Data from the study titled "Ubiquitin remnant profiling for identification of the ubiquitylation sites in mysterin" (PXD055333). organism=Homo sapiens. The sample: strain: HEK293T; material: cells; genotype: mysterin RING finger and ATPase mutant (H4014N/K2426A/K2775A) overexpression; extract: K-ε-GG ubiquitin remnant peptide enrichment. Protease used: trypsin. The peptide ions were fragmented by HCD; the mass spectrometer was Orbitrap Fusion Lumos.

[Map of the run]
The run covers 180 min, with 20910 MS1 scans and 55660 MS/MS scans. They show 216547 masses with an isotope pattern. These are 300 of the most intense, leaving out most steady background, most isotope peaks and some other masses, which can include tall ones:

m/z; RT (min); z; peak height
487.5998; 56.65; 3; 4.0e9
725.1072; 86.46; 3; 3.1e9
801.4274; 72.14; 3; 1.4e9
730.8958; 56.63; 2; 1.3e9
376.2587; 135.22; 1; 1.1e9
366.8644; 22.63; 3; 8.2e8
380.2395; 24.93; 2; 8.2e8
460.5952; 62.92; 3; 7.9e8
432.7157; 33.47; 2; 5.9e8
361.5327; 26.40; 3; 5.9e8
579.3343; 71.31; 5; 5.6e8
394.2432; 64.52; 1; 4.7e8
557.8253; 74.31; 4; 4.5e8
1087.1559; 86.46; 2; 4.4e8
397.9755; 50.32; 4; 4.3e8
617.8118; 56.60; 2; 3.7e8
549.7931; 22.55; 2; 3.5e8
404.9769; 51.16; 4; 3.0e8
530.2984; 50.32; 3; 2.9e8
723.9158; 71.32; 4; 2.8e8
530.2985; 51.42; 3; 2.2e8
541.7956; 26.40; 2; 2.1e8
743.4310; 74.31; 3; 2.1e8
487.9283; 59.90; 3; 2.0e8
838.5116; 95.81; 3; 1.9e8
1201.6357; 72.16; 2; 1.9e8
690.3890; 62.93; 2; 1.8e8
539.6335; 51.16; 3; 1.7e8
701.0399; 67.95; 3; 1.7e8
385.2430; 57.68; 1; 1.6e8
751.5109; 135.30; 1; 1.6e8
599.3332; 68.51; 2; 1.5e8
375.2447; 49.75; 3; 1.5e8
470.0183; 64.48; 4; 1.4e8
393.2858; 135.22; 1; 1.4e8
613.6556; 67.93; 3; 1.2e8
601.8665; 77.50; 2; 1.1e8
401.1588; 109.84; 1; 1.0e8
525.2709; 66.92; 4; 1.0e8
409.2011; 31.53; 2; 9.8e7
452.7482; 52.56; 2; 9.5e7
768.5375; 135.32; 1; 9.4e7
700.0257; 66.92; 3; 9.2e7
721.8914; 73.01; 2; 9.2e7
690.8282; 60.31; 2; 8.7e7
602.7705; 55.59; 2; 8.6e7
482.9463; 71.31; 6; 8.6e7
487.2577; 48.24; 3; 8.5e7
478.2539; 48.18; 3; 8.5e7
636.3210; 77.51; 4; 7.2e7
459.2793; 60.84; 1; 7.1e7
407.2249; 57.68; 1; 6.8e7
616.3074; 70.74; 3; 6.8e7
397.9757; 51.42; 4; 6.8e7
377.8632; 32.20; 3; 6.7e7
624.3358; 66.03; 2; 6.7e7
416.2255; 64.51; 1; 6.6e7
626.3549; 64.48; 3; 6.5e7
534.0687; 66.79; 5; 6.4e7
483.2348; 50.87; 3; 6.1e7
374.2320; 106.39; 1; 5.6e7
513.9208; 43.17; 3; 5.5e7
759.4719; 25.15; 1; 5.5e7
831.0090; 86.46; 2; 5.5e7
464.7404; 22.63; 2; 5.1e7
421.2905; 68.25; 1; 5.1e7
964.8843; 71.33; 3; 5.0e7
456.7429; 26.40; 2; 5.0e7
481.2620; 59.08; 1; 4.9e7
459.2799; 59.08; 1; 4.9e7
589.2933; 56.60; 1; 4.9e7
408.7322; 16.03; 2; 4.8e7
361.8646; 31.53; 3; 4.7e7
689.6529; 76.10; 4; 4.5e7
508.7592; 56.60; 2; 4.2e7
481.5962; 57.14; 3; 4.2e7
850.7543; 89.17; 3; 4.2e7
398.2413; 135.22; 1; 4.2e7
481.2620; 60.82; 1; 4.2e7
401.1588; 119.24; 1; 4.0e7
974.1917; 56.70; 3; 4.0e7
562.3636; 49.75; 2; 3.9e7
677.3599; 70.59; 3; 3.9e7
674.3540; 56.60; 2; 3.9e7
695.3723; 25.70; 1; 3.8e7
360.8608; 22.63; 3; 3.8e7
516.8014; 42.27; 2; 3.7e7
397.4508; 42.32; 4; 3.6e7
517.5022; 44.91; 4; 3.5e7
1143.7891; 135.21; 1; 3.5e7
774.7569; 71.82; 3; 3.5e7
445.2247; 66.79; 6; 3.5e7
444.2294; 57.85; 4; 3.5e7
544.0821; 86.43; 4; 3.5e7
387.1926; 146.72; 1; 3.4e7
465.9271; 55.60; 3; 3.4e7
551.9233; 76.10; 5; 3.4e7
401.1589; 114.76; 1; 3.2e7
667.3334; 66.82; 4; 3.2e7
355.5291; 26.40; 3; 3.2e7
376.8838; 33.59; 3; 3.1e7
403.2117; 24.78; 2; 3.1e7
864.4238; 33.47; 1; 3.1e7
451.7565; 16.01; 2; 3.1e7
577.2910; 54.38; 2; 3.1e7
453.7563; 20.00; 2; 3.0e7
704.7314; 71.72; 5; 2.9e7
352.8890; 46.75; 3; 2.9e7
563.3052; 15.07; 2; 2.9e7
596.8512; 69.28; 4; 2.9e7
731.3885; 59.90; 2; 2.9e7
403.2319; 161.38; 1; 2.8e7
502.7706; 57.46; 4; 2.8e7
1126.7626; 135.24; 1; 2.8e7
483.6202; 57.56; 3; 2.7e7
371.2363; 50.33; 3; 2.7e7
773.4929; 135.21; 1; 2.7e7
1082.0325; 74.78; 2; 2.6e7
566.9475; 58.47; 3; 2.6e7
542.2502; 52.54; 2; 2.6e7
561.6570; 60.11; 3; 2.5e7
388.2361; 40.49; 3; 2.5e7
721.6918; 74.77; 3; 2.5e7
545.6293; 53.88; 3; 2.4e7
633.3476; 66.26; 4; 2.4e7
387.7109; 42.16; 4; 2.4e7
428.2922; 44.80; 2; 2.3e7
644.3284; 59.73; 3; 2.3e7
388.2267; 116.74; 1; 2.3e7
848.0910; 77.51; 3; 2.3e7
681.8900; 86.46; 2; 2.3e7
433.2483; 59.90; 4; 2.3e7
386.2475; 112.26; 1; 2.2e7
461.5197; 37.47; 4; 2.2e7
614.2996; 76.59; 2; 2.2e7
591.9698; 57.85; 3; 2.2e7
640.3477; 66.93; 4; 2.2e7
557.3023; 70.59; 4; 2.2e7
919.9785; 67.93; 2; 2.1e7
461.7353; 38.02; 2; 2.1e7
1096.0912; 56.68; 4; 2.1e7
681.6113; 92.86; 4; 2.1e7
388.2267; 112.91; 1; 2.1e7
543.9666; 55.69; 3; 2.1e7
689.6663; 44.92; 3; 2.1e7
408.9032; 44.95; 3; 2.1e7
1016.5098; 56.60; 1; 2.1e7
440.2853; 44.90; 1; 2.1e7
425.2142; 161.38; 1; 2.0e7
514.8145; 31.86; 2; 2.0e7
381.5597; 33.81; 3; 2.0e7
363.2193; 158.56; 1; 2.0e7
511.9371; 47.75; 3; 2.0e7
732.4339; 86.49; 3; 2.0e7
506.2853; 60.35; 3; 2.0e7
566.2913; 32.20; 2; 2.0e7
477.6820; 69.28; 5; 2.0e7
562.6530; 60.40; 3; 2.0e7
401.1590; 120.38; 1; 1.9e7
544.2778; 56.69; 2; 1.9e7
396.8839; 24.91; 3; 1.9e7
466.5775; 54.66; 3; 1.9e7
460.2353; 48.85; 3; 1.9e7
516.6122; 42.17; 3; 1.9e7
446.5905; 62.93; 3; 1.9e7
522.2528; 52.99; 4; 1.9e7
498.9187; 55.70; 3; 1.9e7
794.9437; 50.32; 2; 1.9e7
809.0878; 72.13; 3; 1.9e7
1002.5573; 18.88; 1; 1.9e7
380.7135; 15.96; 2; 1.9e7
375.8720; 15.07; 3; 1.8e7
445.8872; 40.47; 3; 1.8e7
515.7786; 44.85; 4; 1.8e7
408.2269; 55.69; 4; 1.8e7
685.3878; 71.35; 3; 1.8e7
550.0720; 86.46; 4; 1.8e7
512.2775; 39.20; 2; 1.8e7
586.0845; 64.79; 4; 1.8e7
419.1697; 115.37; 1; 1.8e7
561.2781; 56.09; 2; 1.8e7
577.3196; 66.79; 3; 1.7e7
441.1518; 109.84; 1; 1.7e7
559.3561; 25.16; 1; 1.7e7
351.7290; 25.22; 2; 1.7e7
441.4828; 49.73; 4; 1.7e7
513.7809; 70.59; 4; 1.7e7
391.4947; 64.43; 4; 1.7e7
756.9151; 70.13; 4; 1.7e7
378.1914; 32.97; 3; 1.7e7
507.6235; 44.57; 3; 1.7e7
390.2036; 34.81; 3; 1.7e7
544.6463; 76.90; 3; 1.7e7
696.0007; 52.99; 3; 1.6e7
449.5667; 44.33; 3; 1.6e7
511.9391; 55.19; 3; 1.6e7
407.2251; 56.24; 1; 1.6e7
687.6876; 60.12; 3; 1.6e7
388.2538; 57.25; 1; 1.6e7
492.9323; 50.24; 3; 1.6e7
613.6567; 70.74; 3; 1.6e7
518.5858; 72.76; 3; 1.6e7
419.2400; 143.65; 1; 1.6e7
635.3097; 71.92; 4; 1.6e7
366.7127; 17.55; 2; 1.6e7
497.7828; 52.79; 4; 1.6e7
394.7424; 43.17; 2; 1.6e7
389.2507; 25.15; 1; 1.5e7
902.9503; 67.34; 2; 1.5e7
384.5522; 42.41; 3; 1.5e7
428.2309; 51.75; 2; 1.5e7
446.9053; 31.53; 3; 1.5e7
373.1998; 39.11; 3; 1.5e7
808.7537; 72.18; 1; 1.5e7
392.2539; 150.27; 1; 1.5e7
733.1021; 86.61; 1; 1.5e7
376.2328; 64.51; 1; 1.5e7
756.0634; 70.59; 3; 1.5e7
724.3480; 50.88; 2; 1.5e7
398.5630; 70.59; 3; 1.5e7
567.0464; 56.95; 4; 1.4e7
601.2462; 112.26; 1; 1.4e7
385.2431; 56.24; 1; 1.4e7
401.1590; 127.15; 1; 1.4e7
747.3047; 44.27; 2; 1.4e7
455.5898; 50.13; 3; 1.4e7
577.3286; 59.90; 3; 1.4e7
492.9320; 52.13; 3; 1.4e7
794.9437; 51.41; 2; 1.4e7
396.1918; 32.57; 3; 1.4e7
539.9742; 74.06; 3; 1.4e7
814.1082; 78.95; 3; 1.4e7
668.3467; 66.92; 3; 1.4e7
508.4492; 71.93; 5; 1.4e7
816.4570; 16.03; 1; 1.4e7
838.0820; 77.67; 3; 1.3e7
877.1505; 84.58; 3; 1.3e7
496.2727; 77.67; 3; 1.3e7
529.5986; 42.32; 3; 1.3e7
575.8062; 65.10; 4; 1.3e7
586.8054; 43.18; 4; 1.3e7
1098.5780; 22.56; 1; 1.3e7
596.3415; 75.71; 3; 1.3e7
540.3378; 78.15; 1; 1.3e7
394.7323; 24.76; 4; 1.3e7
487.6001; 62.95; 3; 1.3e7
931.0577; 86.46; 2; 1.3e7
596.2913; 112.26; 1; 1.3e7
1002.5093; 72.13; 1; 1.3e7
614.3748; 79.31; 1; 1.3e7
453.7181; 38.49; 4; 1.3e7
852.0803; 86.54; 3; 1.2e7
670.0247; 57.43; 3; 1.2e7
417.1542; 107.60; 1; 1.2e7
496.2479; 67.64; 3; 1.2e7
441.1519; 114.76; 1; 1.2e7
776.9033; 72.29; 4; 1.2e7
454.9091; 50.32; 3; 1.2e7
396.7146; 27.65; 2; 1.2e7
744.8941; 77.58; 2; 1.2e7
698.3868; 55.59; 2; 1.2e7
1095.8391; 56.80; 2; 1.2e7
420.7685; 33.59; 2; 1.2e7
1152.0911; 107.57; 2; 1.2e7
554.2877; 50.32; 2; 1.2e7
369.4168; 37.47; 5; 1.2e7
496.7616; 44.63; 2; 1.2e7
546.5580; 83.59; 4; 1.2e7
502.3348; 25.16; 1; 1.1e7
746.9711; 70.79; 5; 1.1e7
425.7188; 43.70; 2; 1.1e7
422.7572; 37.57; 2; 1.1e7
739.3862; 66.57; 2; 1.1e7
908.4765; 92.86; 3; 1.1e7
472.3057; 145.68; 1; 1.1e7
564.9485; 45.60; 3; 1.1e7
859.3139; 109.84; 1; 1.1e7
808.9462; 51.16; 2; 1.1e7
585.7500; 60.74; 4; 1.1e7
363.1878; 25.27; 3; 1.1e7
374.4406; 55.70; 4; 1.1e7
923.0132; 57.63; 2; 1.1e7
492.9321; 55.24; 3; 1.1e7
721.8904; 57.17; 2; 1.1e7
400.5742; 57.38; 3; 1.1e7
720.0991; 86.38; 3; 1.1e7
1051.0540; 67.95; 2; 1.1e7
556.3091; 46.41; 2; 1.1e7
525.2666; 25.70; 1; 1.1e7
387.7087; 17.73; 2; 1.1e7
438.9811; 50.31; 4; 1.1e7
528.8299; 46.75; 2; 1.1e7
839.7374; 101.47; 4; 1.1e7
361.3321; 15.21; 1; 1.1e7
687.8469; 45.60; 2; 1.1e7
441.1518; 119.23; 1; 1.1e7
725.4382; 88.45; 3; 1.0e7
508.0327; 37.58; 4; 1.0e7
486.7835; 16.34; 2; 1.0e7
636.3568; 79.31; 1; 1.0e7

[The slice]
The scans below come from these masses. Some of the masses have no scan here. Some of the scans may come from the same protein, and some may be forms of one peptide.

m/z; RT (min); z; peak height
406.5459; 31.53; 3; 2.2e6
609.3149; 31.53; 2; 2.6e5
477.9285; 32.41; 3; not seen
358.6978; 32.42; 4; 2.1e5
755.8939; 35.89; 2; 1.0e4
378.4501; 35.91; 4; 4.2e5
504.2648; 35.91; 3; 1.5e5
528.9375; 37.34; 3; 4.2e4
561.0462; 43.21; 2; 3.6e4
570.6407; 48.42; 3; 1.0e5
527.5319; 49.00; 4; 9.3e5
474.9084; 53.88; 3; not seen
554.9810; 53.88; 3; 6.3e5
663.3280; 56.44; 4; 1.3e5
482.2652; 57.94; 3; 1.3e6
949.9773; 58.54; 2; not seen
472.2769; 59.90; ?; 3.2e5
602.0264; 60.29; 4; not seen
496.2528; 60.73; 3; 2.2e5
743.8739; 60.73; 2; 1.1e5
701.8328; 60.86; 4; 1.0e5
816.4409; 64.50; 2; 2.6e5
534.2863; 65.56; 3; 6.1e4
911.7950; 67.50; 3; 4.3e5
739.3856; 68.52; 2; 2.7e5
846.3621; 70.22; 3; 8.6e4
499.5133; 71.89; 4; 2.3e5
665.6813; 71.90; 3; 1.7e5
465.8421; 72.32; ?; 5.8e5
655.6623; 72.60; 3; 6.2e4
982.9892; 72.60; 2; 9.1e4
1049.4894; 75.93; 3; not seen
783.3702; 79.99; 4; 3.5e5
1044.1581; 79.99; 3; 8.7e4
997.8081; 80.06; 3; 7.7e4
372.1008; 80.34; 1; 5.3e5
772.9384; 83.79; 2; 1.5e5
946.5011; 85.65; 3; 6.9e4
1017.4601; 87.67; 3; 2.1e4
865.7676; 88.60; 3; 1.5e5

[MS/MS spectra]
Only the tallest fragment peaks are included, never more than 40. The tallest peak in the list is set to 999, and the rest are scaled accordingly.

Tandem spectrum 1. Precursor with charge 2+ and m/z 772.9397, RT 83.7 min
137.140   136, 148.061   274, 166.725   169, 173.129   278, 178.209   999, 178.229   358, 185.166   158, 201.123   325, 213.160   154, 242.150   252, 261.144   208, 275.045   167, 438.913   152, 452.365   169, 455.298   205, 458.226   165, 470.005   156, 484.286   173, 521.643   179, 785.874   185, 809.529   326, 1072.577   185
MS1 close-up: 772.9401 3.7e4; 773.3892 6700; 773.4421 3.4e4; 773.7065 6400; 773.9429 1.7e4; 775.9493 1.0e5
Match: VLK[+114.0429]QLLM[+15.9949]LQSLE
Conf.: 90%
Protein: AP-2 complex subunit sigma (AP2S1, P53680)
Marked peaks: 148.061: y1, 261.144: y2, 213.160: b2, 455.298: b3, 809.529: b6, 458.226: y4-H2O, 1072.577: y9-H2O, 185.166: a2, 484.286: LK[+114.0429]Q internal

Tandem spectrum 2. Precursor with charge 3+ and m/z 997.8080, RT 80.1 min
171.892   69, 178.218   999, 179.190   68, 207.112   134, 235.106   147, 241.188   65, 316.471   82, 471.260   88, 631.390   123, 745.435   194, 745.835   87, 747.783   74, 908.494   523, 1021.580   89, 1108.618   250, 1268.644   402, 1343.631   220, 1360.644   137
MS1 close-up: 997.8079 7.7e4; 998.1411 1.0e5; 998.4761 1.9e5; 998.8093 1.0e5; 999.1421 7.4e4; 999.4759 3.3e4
Match: AYAPSGNYVAC[+57.0215]GGLDNIC[+57.0215]SIYNLK[+114.0429]TR
Conf.: 90%
Protein: Guanine nucleotide-binding protein G(I)/G(S)/G(T) subunit beta-1 (GNB1, P62873) (or a close relative)
Marked peaks: 631.390: y4, 745.435: y5, 908.494: y6, 1021.580: y7, 1108.618: y8, 1268.644: y9, 1343.631: y23++, 235.106: b2, 207.112: a2

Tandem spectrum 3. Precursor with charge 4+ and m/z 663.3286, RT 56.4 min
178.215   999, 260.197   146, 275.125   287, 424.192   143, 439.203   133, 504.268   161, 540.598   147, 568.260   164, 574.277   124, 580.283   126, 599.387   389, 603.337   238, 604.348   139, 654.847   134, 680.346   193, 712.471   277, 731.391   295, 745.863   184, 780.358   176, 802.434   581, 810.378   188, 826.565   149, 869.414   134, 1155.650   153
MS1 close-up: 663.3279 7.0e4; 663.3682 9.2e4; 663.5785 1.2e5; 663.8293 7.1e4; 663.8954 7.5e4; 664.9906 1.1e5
Match: HHSENK[+114.0429]GLDKVMETQAQVDELK
Conf.: 70%
Also possible: HHSENKGLDK[+114.0429]VMETQAQVDELK [30%]
Protein: Vesicle-associated membrane protein 7 (VAMP7, P51809)
Marked peaks for the leading candidate: 260.197: y2, 504.268: y4, 603.337: y5, 731.391: y6, 802.434: y7, 275.125: b2, 424.192: b6++, 680.346: b11++, 745.863: b12++, 810.378: b13++, 540.598: b13+++, 574.277: b14+++

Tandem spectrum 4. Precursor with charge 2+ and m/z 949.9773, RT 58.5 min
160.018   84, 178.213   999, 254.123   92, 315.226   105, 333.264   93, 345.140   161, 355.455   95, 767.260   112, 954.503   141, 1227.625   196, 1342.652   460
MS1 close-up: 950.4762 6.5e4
Match: TENLVDSSVTFK[+114.0429]TTSR
Conf.: 90%
Protein: Vesicle-associated membrane protein 7 (VAMP7, P51809)
Marked peaks: 954.503: y7, 1227.625: y10, 1342.652: y11, 345.140: b3

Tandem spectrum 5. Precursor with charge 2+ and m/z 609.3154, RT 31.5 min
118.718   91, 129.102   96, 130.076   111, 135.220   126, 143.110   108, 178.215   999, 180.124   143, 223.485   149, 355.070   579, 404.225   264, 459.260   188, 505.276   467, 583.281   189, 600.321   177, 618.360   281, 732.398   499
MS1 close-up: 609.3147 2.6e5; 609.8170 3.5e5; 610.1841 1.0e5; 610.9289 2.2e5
Match: ENK[+114.0429]NLTGTAR
Conf.: 90%
Protein: Casein kinase I isoform epsilon (CSNK1E, P49674) (or a close relative)
Marked peaks: 404.225: y4, 505.276: y5, 618.360: y6, 732.398: y7, 600.321: prec-H2O++

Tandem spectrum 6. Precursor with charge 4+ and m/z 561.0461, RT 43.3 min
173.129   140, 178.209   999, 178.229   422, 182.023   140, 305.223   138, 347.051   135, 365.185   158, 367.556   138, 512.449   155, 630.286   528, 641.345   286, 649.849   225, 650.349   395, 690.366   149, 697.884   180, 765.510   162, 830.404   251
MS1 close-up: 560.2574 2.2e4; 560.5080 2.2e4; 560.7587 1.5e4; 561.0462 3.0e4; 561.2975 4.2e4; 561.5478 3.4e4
Match: K[+114.0429]GTKHLSPYATLTVGDSSHK
Conf.: 35%
Also possible: KGTK[+114.0429]HLSPYATLTVGDSSHK [25%]
Protein: Extended synaptotagmin-1 (ESYT1, Q9BSJ8), if the peptide is right
Marked peaks for the leading candidate: 630.286: y6, 365.185: y7++, 830.404: y8, 649.849: b11++, 641.345: b11-NH3++, 697.884: b12-NH3++

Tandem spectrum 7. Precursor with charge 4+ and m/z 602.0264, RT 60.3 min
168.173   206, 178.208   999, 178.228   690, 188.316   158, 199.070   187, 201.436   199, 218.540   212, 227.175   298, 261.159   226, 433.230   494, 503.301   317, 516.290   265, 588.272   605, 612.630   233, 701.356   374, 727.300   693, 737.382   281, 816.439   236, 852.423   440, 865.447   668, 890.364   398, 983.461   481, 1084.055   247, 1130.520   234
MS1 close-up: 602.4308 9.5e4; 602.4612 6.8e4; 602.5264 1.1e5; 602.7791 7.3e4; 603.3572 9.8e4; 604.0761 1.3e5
Match: SGHTQTDYINASFMDGYK[+114.0429]QK
Conf.: 85%
Protein: Tyrosine-protein phosphatase non-receptor type 9 (PTPN9, P43378)
Marked peaks: 852.423: y6, 983.461: y7, 1130.520: y8, 727.300: b7, 890.364: b8

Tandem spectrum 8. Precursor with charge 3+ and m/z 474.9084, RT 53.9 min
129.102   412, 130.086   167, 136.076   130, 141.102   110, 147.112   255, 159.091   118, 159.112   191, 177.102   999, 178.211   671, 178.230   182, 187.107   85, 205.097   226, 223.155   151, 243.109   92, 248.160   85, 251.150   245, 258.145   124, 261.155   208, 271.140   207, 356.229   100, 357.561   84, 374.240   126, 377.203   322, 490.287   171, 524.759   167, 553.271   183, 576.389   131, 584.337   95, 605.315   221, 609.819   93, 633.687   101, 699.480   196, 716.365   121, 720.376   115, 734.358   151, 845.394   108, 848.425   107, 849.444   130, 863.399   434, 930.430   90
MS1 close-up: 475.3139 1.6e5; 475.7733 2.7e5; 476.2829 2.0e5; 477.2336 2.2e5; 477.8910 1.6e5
Match: GFLK[+114.0429]EEDLTEK
Conf.: 99%
Protein: Cystathionine beta-synthase (CBS, P35520)
Marked peaks: 147.112: y1, 377.203: y3, 490.287: y4, 605.315: y5, 734.358: y6, 863.399: y7, 553.271: y8++, 609.819: y9++, 205.097: b2, 129.102: y1-H2O, 130.086: y1-NH3, 258.145: y2-H2O, 845.394: y7-H2O, 177.102: a2, 356.229: LK[+114.0429] internal

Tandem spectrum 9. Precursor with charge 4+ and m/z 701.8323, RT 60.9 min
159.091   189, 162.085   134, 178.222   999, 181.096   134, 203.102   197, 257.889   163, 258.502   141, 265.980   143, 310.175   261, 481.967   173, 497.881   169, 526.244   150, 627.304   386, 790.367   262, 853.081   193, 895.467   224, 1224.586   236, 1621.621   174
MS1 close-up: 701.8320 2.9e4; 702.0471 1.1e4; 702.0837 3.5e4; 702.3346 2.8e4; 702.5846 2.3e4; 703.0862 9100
Match: TEGEHSK[+114.0429]EVIKPYDWTYTTDYK
Conf.: 50%
Also possible: TEGEHSKEVIK[+114.0429]PYDWTYTTDYK [10%]
Protein: TIP41-like protein (TIPRL, O75663), if the peptide is right
Marked peaks for the leading candidate: 310.175: y2, 526.244: y4, 627.304: y5, 790.367: y6, 1224.586: b10, 203.102: a2, 159.091: W immonium

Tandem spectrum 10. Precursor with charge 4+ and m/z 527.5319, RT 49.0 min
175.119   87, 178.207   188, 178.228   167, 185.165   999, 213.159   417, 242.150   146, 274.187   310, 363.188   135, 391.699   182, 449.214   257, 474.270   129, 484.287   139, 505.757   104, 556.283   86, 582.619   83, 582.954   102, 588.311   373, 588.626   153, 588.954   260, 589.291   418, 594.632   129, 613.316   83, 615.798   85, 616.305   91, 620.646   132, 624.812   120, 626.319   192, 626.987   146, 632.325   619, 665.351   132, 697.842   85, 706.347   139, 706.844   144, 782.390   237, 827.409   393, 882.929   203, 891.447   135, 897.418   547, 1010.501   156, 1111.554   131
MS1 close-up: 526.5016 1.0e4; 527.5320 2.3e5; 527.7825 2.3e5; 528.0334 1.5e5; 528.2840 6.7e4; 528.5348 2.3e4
Match: unidentified

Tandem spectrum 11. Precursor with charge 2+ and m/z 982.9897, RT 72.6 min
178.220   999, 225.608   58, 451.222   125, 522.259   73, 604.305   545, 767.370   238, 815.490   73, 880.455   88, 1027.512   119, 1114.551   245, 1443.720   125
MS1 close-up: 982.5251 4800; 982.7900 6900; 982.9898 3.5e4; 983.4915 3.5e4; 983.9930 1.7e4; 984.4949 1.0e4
Match: [-17.0265]-QEPIASK[+114.0429]SFLYPGSSTR
Conf.: 90%
Protein: Denticleless protein homolog (DTL, Q9NZJ0)
Marked peaks: 604.305: y6, 767.370: y7, 880.455: y8, 1027.512: y9, 1114.551: y10, 1443.720: y12, 451.222: b4, 522.259: b5

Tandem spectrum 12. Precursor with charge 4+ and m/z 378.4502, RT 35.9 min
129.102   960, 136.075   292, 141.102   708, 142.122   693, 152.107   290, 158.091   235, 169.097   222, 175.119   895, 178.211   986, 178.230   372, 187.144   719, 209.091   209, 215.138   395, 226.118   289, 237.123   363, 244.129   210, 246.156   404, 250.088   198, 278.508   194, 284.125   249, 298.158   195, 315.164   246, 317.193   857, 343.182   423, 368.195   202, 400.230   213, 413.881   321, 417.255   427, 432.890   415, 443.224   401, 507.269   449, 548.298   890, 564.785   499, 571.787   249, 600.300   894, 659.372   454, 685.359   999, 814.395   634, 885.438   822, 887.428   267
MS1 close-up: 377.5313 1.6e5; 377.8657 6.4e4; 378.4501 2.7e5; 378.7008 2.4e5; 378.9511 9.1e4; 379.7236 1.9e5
Match: LTPADKAEHMK[+114.0429]R
Conf.: 99%
Protein: Lipid droplet-regulating VLDL assembly factor AUP1 (AUP1, Q9Y679)
Marked peaks: 175.119: y1, 417.255: y2, 548.298: y3, 685.359: y4, 343.182: y4++, 814.395: y5, 885.438: y6, 443.224: y6++, 507.269: y7++, 564.785: y8++, 600.300: y9++, 432.890: y10+++, 215.138: b2, 158.091: y1-NH3, 400.230: y2-NH3, 187.144: a2, 141.102: PA-CO internal, 169.097: PA internal, 244.129: DK internal, 284.125: PAD internal, 315.164: ADK internal

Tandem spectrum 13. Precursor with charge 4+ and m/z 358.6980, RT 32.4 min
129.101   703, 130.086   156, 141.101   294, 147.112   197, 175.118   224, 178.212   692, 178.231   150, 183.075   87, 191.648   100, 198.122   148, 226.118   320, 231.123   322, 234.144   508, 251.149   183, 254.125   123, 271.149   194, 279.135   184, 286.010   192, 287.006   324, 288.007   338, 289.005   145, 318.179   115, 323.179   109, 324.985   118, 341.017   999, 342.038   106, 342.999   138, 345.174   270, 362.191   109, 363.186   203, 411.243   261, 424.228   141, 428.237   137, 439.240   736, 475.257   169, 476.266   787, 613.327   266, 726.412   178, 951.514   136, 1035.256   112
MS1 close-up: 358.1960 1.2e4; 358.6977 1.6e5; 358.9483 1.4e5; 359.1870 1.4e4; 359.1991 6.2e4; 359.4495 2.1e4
Match: TK[+114.0429]HPQLHIESK
Conf.: 99%
Protein: Casein kinase I isoform epsilon (CSNK1E, P49674) (or a close relative)
Marked peaks: 147.112: y1, 234.144: y2, 363.186: y3, 476.266: y4, 613.327: y5, 726.412: y6, 951.514: y8, 129.101: y1-H2O, 130.086: y1-NH3, 345.174: y3-H2O

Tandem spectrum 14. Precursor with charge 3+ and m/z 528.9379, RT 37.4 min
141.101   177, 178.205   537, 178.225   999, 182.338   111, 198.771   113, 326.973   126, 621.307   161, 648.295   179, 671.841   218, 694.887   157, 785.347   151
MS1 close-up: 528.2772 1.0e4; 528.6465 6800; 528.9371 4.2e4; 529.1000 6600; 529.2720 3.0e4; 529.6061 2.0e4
Match: K[+114.0429]TTLEIHNTEER
Conf.: 90%
Protein: Tyrosine-protein phosphatase non-receptor type 9 (PTPN9, P43378)
Marked peaks: 648.295: y5, 785.347: y6, 621.307: y10++, 671.841: y11++

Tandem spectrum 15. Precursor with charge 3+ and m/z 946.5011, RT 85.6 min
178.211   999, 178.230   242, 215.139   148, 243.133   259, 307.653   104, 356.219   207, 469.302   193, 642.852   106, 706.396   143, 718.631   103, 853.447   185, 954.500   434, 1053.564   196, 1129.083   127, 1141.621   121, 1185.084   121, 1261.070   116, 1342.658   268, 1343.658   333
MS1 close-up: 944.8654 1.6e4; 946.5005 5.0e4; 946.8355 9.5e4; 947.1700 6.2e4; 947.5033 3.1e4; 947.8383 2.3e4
Match: LELLIDK[+114.0429]TENLVDSSVTFK[+114.0429]TTSR
Conf.: 35%
Protein: Vesicle-associated membrane protein 7 (VAMP7, P51809), if the peptide is right
Marked peaks: 706.396: y5, 853.447: y6, 954.500: y7, 1053.564: y8, 1342.658: y11, 1185.084: y19++, 243.133: b2, 356.219: b3, 469.302: b4, 215.139: a2, 1343.658: y11 iso1

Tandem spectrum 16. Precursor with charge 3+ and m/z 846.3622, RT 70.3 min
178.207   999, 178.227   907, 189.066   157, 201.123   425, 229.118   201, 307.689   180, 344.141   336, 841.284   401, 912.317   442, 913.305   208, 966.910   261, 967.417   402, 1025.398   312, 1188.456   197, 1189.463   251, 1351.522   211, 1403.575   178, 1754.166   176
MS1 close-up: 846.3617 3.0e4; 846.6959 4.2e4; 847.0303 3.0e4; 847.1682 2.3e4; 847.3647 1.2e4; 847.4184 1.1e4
Match: DLDFNPNK[+114.0429]QYYLASC[+57.0215]GDDC[+57.0215]K
Conf.: 90%
Protein: EARP and GARP complex-interacting protein 1 (EIPR1, Q53HC9)
Marked peaks: 841.284: y7, 912.317: y8, 1025.398: y9, 1188.456: y10, 1351.522: y11, 966.910: y15++, 229.118: b2, 344.141: b3, 201.123: a2, 967.417: y15++ iso1, 1189.463: y10 iso1

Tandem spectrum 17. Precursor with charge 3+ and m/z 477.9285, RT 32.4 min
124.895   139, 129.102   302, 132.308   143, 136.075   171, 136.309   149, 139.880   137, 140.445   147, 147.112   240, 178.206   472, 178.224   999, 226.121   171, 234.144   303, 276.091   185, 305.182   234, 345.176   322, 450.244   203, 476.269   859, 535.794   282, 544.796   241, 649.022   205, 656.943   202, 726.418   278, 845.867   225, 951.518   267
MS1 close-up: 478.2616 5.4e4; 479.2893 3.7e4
The same neutral mass as scan 13, at another charge and at about the same time. Shared peaks include scan 13's y1, y2, y4, y6 and y8.
Match: TK[+114.0429]HPQLHIESK
Conf.: 99%
Protein: Casein kinase I isoform epsilon (CSNK1E, P49674) (or a close relative)
Marked peaks: 147.112: y1, 234.144: y2, 476.269: y4, 726.418: y6, 951.518: y8, 544.796: y9++, 129.102: y1-H2O, 345.176: y3-H2O, 535.794: y9-H2O++

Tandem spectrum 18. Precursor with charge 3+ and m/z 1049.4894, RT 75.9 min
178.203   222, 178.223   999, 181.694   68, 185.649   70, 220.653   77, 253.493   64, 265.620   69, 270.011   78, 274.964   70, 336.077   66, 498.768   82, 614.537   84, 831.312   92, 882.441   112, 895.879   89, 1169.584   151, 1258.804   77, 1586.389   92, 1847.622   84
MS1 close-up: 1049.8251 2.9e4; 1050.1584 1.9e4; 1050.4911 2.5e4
Match: ADQELM[+15.9949]TYSHDNIIC[+57.0215]GITSVSFSK[+114.0429]SGR
Conf.: 60%
Protein: Guanine nucleotide-binding protein G(I)/G(S)/G(T) subunit beta-1 (GNB1, P62873), if the peptide is right
Marked peaks: 882.441: y7, 1169.584: y10, 895.879: b15-NH3++

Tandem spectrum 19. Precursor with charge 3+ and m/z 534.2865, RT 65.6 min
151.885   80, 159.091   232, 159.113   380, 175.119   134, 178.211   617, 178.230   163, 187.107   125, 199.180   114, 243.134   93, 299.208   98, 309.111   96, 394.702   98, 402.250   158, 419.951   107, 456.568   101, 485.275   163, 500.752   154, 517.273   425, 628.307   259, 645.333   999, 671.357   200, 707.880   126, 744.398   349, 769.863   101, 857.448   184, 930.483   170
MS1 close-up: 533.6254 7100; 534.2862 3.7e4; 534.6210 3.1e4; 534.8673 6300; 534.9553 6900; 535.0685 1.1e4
Match: SVK[+114.0429]LEWVQDNIR
Conf.: 99%
Protein: Pre-mRNA-processing factor 6 (PRPF6, O94906)
Marked peaks: 175.119: y1, 402.250: y3, 517.273: y4, 645.333: y5, 744.398: y6, 930.483: y7, 707.880: y10++, 187.107: b2, 857.448: b6, 628.307: y5-NH3, 159.113: a2, 243.134: LE internal, 485.275: K[+114.0429]LE internal, 159.091: W immonium

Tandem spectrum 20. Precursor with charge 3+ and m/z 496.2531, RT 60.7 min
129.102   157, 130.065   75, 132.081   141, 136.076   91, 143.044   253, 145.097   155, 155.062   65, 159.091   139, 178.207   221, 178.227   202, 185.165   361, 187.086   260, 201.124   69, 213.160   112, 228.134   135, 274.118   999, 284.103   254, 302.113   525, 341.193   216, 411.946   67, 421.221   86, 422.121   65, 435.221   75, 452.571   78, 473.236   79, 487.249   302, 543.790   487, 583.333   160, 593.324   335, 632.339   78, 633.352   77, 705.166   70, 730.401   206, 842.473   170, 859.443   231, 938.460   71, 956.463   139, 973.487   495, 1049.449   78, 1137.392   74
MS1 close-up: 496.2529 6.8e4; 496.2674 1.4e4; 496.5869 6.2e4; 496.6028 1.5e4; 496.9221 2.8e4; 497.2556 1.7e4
Match: DWVLNEFK[+114.0429]HGK
Conf.: 98%
Protein: Probable ATP-dependent RNA helicase DDX5 (DDX5, P17844)
Marked peaks: 341.193: y3, 583.333: y4, 730.401: y5, 859.443: y6, 973.487: y7, 487.249: y7++, 543.790: y8++, 593.324: y9++, 302.113: b2, 129.102: y1-H2O, 421.221: y6-H2O++, 956.463: y7-NH3, 284.103: b2-H2O, 274.118: a2, 185.165: VL-CO internal, 213.160: VL internal, 228.134: LN internal, 159.091: W immonium

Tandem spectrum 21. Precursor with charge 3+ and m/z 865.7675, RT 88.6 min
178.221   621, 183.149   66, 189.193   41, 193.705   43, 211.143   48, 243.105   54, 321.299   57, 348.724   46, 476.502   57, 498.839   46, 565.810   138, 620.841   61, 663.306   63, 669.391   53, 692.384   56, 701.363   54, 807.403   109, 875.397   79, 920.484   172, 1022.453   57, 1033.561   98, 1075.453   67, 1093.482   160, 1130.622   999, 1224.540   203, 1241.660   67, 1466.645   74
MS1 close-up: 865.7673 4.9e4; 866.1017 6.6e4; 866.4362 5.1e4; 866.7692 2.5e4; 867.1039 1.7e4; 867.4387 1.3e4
Match: DSFK[+114.0429]AGGSASAMLQPLLDNQVGFK
Conf.: 90%
Protein: Proteasome subunit beta type-1 (PSMB1, P20618)
Marked peaks: 692.384: y6, 807.403: y7, 920.484: y8, 1033.561: y9, 1130.622: y10, 565.810: y10++, 663.306: b5, 1022.453: b10, 1093.482: b11, 1224.540: b12, 1241.660: y11-NH3, 620.841: y11-H2O++, 183.149: PL-CO internal, 211.143: PL internal

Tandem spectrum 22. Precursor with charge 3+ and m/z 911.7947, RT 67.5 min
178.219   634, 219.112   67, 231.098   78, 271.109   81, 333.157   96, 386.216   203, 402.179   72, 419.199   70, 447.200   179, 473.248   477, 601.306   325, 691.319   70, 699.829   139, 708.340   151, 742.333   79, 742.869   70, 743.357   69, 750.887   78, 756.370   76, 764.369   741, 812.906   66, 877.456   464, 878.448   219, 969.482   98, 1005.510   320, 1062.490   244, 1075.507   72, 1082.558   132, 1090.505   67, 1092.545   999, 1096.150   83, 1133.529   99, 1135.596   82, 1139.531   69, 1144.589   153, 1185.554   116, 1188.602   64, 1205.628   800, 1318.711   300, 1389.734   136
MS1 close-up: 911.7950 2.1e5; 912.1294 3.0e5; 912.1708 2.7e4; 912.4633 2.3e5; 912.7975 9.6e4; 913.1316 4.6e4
Match: FANNPSQK[+114.0429]TNQAILSQLYQSPNR
Conf.: 99%
Protein: ELAV-like protein 2 (ELAVL2, Q12926)
Marked peaks: 386.216: y3, 473.248: y4, 601.306: y5, 764.369: y6, 877.456: y7, 1005.510: y8, 1092.545: y9, 1205.628: y10, 1318.711: y11, 1389.734: y12, 219.112: b2, 333.157: b3, 447.200: b4, 708.340: b12++, 1075.507: y9-NH3, 1188.602: y10-NH3, 750.887: y13-NH3++, 1135.596: y19-NH3++, 699.829: b12-NH3++, 756.370: b13-NH3++, 812.906: b14-NH3++

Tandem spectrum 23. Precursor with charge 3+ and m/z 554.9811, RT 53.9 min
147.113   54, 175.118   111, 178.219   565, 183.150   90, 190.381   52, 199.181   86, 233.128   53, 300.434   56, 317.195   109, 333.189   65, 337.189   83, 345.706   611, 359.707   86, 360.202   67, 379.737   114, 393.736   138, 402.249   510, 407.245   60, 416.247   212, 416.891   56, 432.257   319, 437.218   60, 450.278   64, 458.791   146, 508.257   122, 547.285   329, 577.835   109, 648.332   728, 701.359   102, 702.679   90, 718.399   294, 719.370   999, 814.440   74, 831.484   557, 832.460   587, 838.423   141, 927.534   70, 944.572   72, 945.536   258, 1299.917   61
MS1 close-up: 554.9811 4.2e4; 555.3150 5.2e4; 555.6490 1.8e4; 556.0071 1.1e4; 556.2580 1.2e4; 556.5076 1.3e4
Match: HGK[+114.0429]APILIATDVASR
Conf.: 99%
Protein: Probable ATP-dependent RNA helicase DDX5 (DDX5, P17844)
Marked peaks: 175.118: y1, 333.189: y3, 432.257: y4, 547.285: y5, 648.332: y6, 719.370: y7, 832.460: y8, 945.536: y9, 508.257: b4, 718.399: b6, 359.707: b6++, 831.484: b7, 416.247: b7++, 944.572: b8, 701.359: y7-H2O, 814.440: y8-H2O, 407.245: b7-H2O++, 927.534: b8-NH3

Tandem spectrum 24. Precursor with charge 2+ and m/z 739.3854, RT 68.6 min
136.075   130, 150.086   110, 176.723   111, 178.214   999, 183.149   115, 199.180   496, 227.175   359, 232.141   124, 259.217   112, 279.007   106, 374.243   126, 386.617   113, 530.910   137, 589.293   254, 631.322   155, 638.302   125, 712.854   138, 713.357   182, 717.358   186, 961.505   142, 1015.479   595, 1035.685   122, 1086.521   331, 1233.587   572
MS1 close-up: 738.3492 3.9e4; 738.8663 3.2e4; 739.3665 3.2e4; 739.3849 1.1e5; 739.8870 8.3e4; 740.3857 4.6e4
Match: none found

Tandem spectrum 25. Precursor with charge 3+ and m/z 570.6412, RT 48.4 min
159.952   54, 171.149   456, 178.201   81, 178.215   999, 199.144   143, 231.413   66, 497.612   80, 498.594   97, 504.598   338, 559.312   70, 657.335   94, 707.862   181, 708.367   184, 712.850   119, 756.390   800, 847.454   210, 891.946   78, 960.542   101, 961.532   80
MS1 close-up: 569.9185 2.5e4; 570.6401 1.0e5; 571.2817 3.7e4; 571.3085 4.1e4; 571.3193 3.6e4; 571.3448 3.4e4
Match: VVPTTDHIDTEK[+114.0429]LK
Conf.: 85%
Protein: TIP41-like protein (TIPRL, O75663)
Marked peaks: 847.454: y6, 960.542: y7, 657.335: y10++, 707.862: y11++, 756.390: y12++, 504.598: y12+++, 199.144: b2, 171.149: a2, 708.367: y11++ iso1

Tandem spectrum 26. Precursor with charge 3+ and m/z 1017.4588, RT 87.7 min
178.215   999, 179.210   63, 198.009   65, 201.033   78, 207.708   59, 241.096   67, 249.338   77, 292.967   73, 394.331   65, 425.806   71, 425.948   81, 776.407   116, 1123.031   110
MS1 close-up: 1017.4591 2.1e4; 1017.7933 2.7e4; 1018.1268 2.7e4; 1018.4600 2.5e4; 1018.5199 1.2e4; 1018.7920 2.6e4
Match: GSDC[+57.0215]C[+57.0215]LLTFSVDDSQSFQNLSNWK[+114.0429]K
Conf.: 55%
Also possible: GSDC[+57.0215]C[+57.0215]LLTFSVDDSQSFQNLSNWKK[+114.0429] [5%]
Protein: Ras-related protein Rab-9A (RAB9A, P51151), if the peptide is right
Marked peaks for the leading candidate: 776.407: y5, 1123.031: y18++

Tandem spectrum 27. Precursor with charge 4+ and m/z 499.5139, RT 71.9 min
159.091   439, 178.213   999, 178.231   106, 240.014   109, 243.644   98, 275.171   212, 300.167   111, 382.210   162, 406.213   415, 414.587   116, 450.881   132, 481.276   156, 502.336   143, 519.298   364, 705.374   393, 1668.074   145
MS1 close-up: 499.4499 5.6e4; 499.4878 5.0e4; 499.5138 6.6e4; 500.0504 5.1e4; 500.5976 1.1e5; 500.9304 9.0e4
Match: AVAHC[+57.0215]PK[+114.0429]AEVLWLMGAK
Conf.: 90%
Protein: Pre-mRNA-processing factor 6 (PRPF6, O94906)
Marked peaks: 275.171: y3, 406.213: y4, 519.298: y5, 705.374: y6, 159.091: W immonium

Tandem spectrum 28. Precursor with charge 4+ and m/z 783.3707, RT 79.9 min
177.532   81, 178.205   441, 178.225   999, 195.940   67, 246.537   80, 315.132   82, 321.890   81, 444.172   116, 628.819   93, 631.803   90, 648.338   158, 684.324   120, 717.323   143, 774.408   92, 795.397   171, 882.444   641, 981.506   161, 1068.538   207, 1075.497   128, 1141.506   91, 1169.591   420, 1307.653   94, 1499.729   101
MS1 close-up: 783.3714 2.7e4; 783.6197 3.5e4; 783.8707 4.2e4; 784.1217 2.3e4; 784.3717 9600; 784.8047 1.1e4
Match: ADQELMTYSHDNIIC[+57.0215]GITSVSFSK[+114.0429]SGR
Conf.: 90%
Protein: Guanine nucleotide-binding protein G(I)/G(S)/G(T) subunit beta-1 (GNB1, P62873)
Marked peaks: 648.338: y5, 795.397: y6, 882.444: y7, 981.506: y8, 1068.538: y9, 1169.591: y10, 1499.729: y13, 315.132: b3, 444.172: b4, 1075.497: b19++

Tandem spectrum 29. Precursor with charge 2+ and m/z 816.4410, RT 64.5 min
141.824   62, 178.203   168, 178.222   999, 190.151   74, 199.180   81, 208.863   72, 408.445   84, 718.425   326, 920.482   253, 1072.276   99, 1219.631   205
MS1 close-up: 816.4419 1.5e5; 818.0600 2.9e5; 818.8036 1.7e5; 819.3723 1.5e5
Match: GLIEGK[+114.0429]SDPYALVR
Conf.: 60%
Protein: Extended synaptotagmin-1 (ESYT1, Q9BSJ8), if the peptide is right
Marked peaks: 718.425: y6, 920.482: y8, 1219.631: y10

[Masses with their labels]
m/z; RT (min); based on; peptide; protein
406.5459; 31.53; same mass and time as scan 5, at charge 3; ENK[+114.0429]NLTGTAR; CSNK1E (or a close relative)
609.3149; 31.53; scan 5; ENK[+114.0429]NLTGTAR; CSNK1E (or a close relative)
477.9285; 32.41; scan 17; TK[+114.0429]HPQLHIESK; CSNK1E (or a close relative)
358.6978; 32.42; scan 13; TK[+114.0429]HPQLHIESK; CSNK1E (or a close relative)
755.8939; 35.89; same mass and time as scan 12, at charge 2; LTPADKAEHMK[+114.0429]R; AUP1
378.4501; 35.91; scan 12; LTPADKAEHMK[+114.0429]R; AUP1
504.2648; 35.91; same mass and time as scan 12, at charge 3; LTPADKAEHMK[+114.0429]R; AUP1
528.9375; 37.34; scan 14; K[+114.0429]TTLEIHNTEER; PTPN9
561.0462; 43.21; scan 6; K[+114.0429]GTKHLSPYATLTVGDSSHK (only a guess); ESYT1, if the peptide is right
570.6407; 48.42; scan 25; VVPTTDHIDTEK[+114.0429]LK; TIPRL
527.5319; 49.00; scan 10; not assigned; -
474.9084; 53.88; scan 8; GFLK[+114.0429]EEDLTEK; CBS
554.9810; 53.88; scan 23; HGK[+114.0429]APILIATDVASR; DDX5
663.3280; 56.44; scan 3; HHSENK[+114.0429]GLDKVMETQAQVDELK (site uncertain); VAMP7
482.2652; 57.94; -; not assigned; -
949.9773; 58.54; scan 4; TENLVDSSVTFK[+114.0429]TTSR; VAMP7
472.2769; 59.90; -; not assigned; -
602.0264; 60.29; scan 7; SGHTQTDYINASFMDGYK[+114.0429]QK; PTPN9
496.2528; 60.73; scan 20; DWVLNEFK[+114.0429]HGK; DDX5
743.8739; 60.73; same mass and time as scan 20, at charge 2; DWVLNEFK[+114.0429]HGK; DDX5
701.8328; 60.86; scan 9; TEGEHSK[+114.0429]EVIKPYDWTYTTDYK (uncertain); TIPRL, if the peptide is right
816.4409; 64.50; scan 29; GLIEGK[+114.0429]SDPYALVR (uncertain); ESYT1, if the peptide is right
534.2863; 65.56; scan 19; SVK[+114.0429]LEWVQDNIR; PRPF6
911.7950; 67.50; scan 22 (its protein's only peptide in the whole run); FANNPSQK[+114.0429]TNQAILSQLYQSPNR; ELAVL2 (rests on one peptide)
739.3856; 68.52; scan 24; not assigned; -
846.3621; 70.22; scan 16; DLDFNPNK[+114.0429]QYYLASC[+57.0215]GDDC[+57.0215]K; EIPR1
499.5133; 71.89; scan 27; AVAHC[+57.0215]PK[+114.0429]AEVLWLMGAK; PRPF6
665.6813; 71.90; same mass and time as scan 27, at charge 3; AVAHC[+57.0215]PK[+114.0429]AEVLWLMGAK; PRPF6
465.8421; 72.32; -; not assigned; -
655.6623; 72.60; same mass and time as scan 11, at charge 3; [-17.0265]-QEPIASK[+114.0429]SFLYPGSSTR; DTL
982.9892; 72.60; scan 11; [-17.0265]-QEPIASK[+114.0429]SFLYPGSSTR; DTL
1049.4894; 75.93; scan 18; ADQELM[+15.9949]TYSHDNIIC[+57.0215]GITSVSFSK[+114.0429]SGR (uncertain); GNB1, if the peptide is right
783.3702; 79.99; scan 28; ADQELMTYSHDNIIC[+57.0215]GITSVSFSK[+114.0429]SGR; GNB1
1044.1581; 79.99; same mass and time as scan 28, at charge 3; ADQELMTYSHDNIIC[+57.0215]GITSVSFSK[+114.0429]SGR; GNB1
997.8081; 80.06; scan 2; AYAPSGNYVAC[+57.0215]GGLDNIC[+57.0215]SIYNLK[+114.0429]TR; GNB1 (or a close relative)
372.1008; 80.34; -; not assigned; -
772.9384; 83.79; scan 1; VLK[+114.0429]QLLM[+15.9949]LQSLE; AP2S1
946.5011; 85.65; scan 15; LELLIDK[+114.0429]TENLVDSSVTFK[+114.0429]TTSR (only a guess); VAMP7, if the peptide is right
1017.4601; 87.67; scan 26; GSDC[+57.0215]C[+57.0215]LLTFSVDDSQSFQNLSNWK[+114.0429]K (uncertain); RAB9A, if the peptide is right
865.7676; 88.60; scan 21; DSFK[+114.0429]AGGSASAMLQPLLDNQVGFK; PSMB1

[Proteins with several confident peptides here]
- Scans 2 and 28: 2 peptides of Guanine nucleotide-binding protein G(I)/G(S)/G(T) subunit beta-1 (GNB1, P62873). These scans cover residues 104-129 and 257-283 of its 340 residues. 1 of the peptides could also come from a close relative. Scan 18 may belong here too.
- Scans 3 and 4: 2 peptides of Vesicle-associated membrane protein 7 (VAMP7, P51809). These scans cover residues 116-137 and 161-176 of its 220 residues. Scan 15 may belong here too.
- Scans 5, 13 and 17: 2 peptides of Casein kinase I isoform epsilon (CSNK1E, P49674). These scans cover residues 44-54 and 169-178 of its 416 residues. Each could also come from a close relative.
- Scans 7 and 14: 2 peptides of Tyrosine-protein phosphatase non-receptor type 9 (PTPN9, P43378). These scans cover residues 350-369 and 444-455 of its 593 residues.
- Scans 19 and 27: 2 peptides of Pre-mRNA-processing factor 6 (PRPF6, O94906). These scans cover residues 600-616 and 681-692 of its 941 residues.
- Scans 20 and 23: 2 peptides of Probable ATP-dependent RNA helicase DDX5 (DDX5, P17844). These scans cover residues 381-403 of its 614 residues.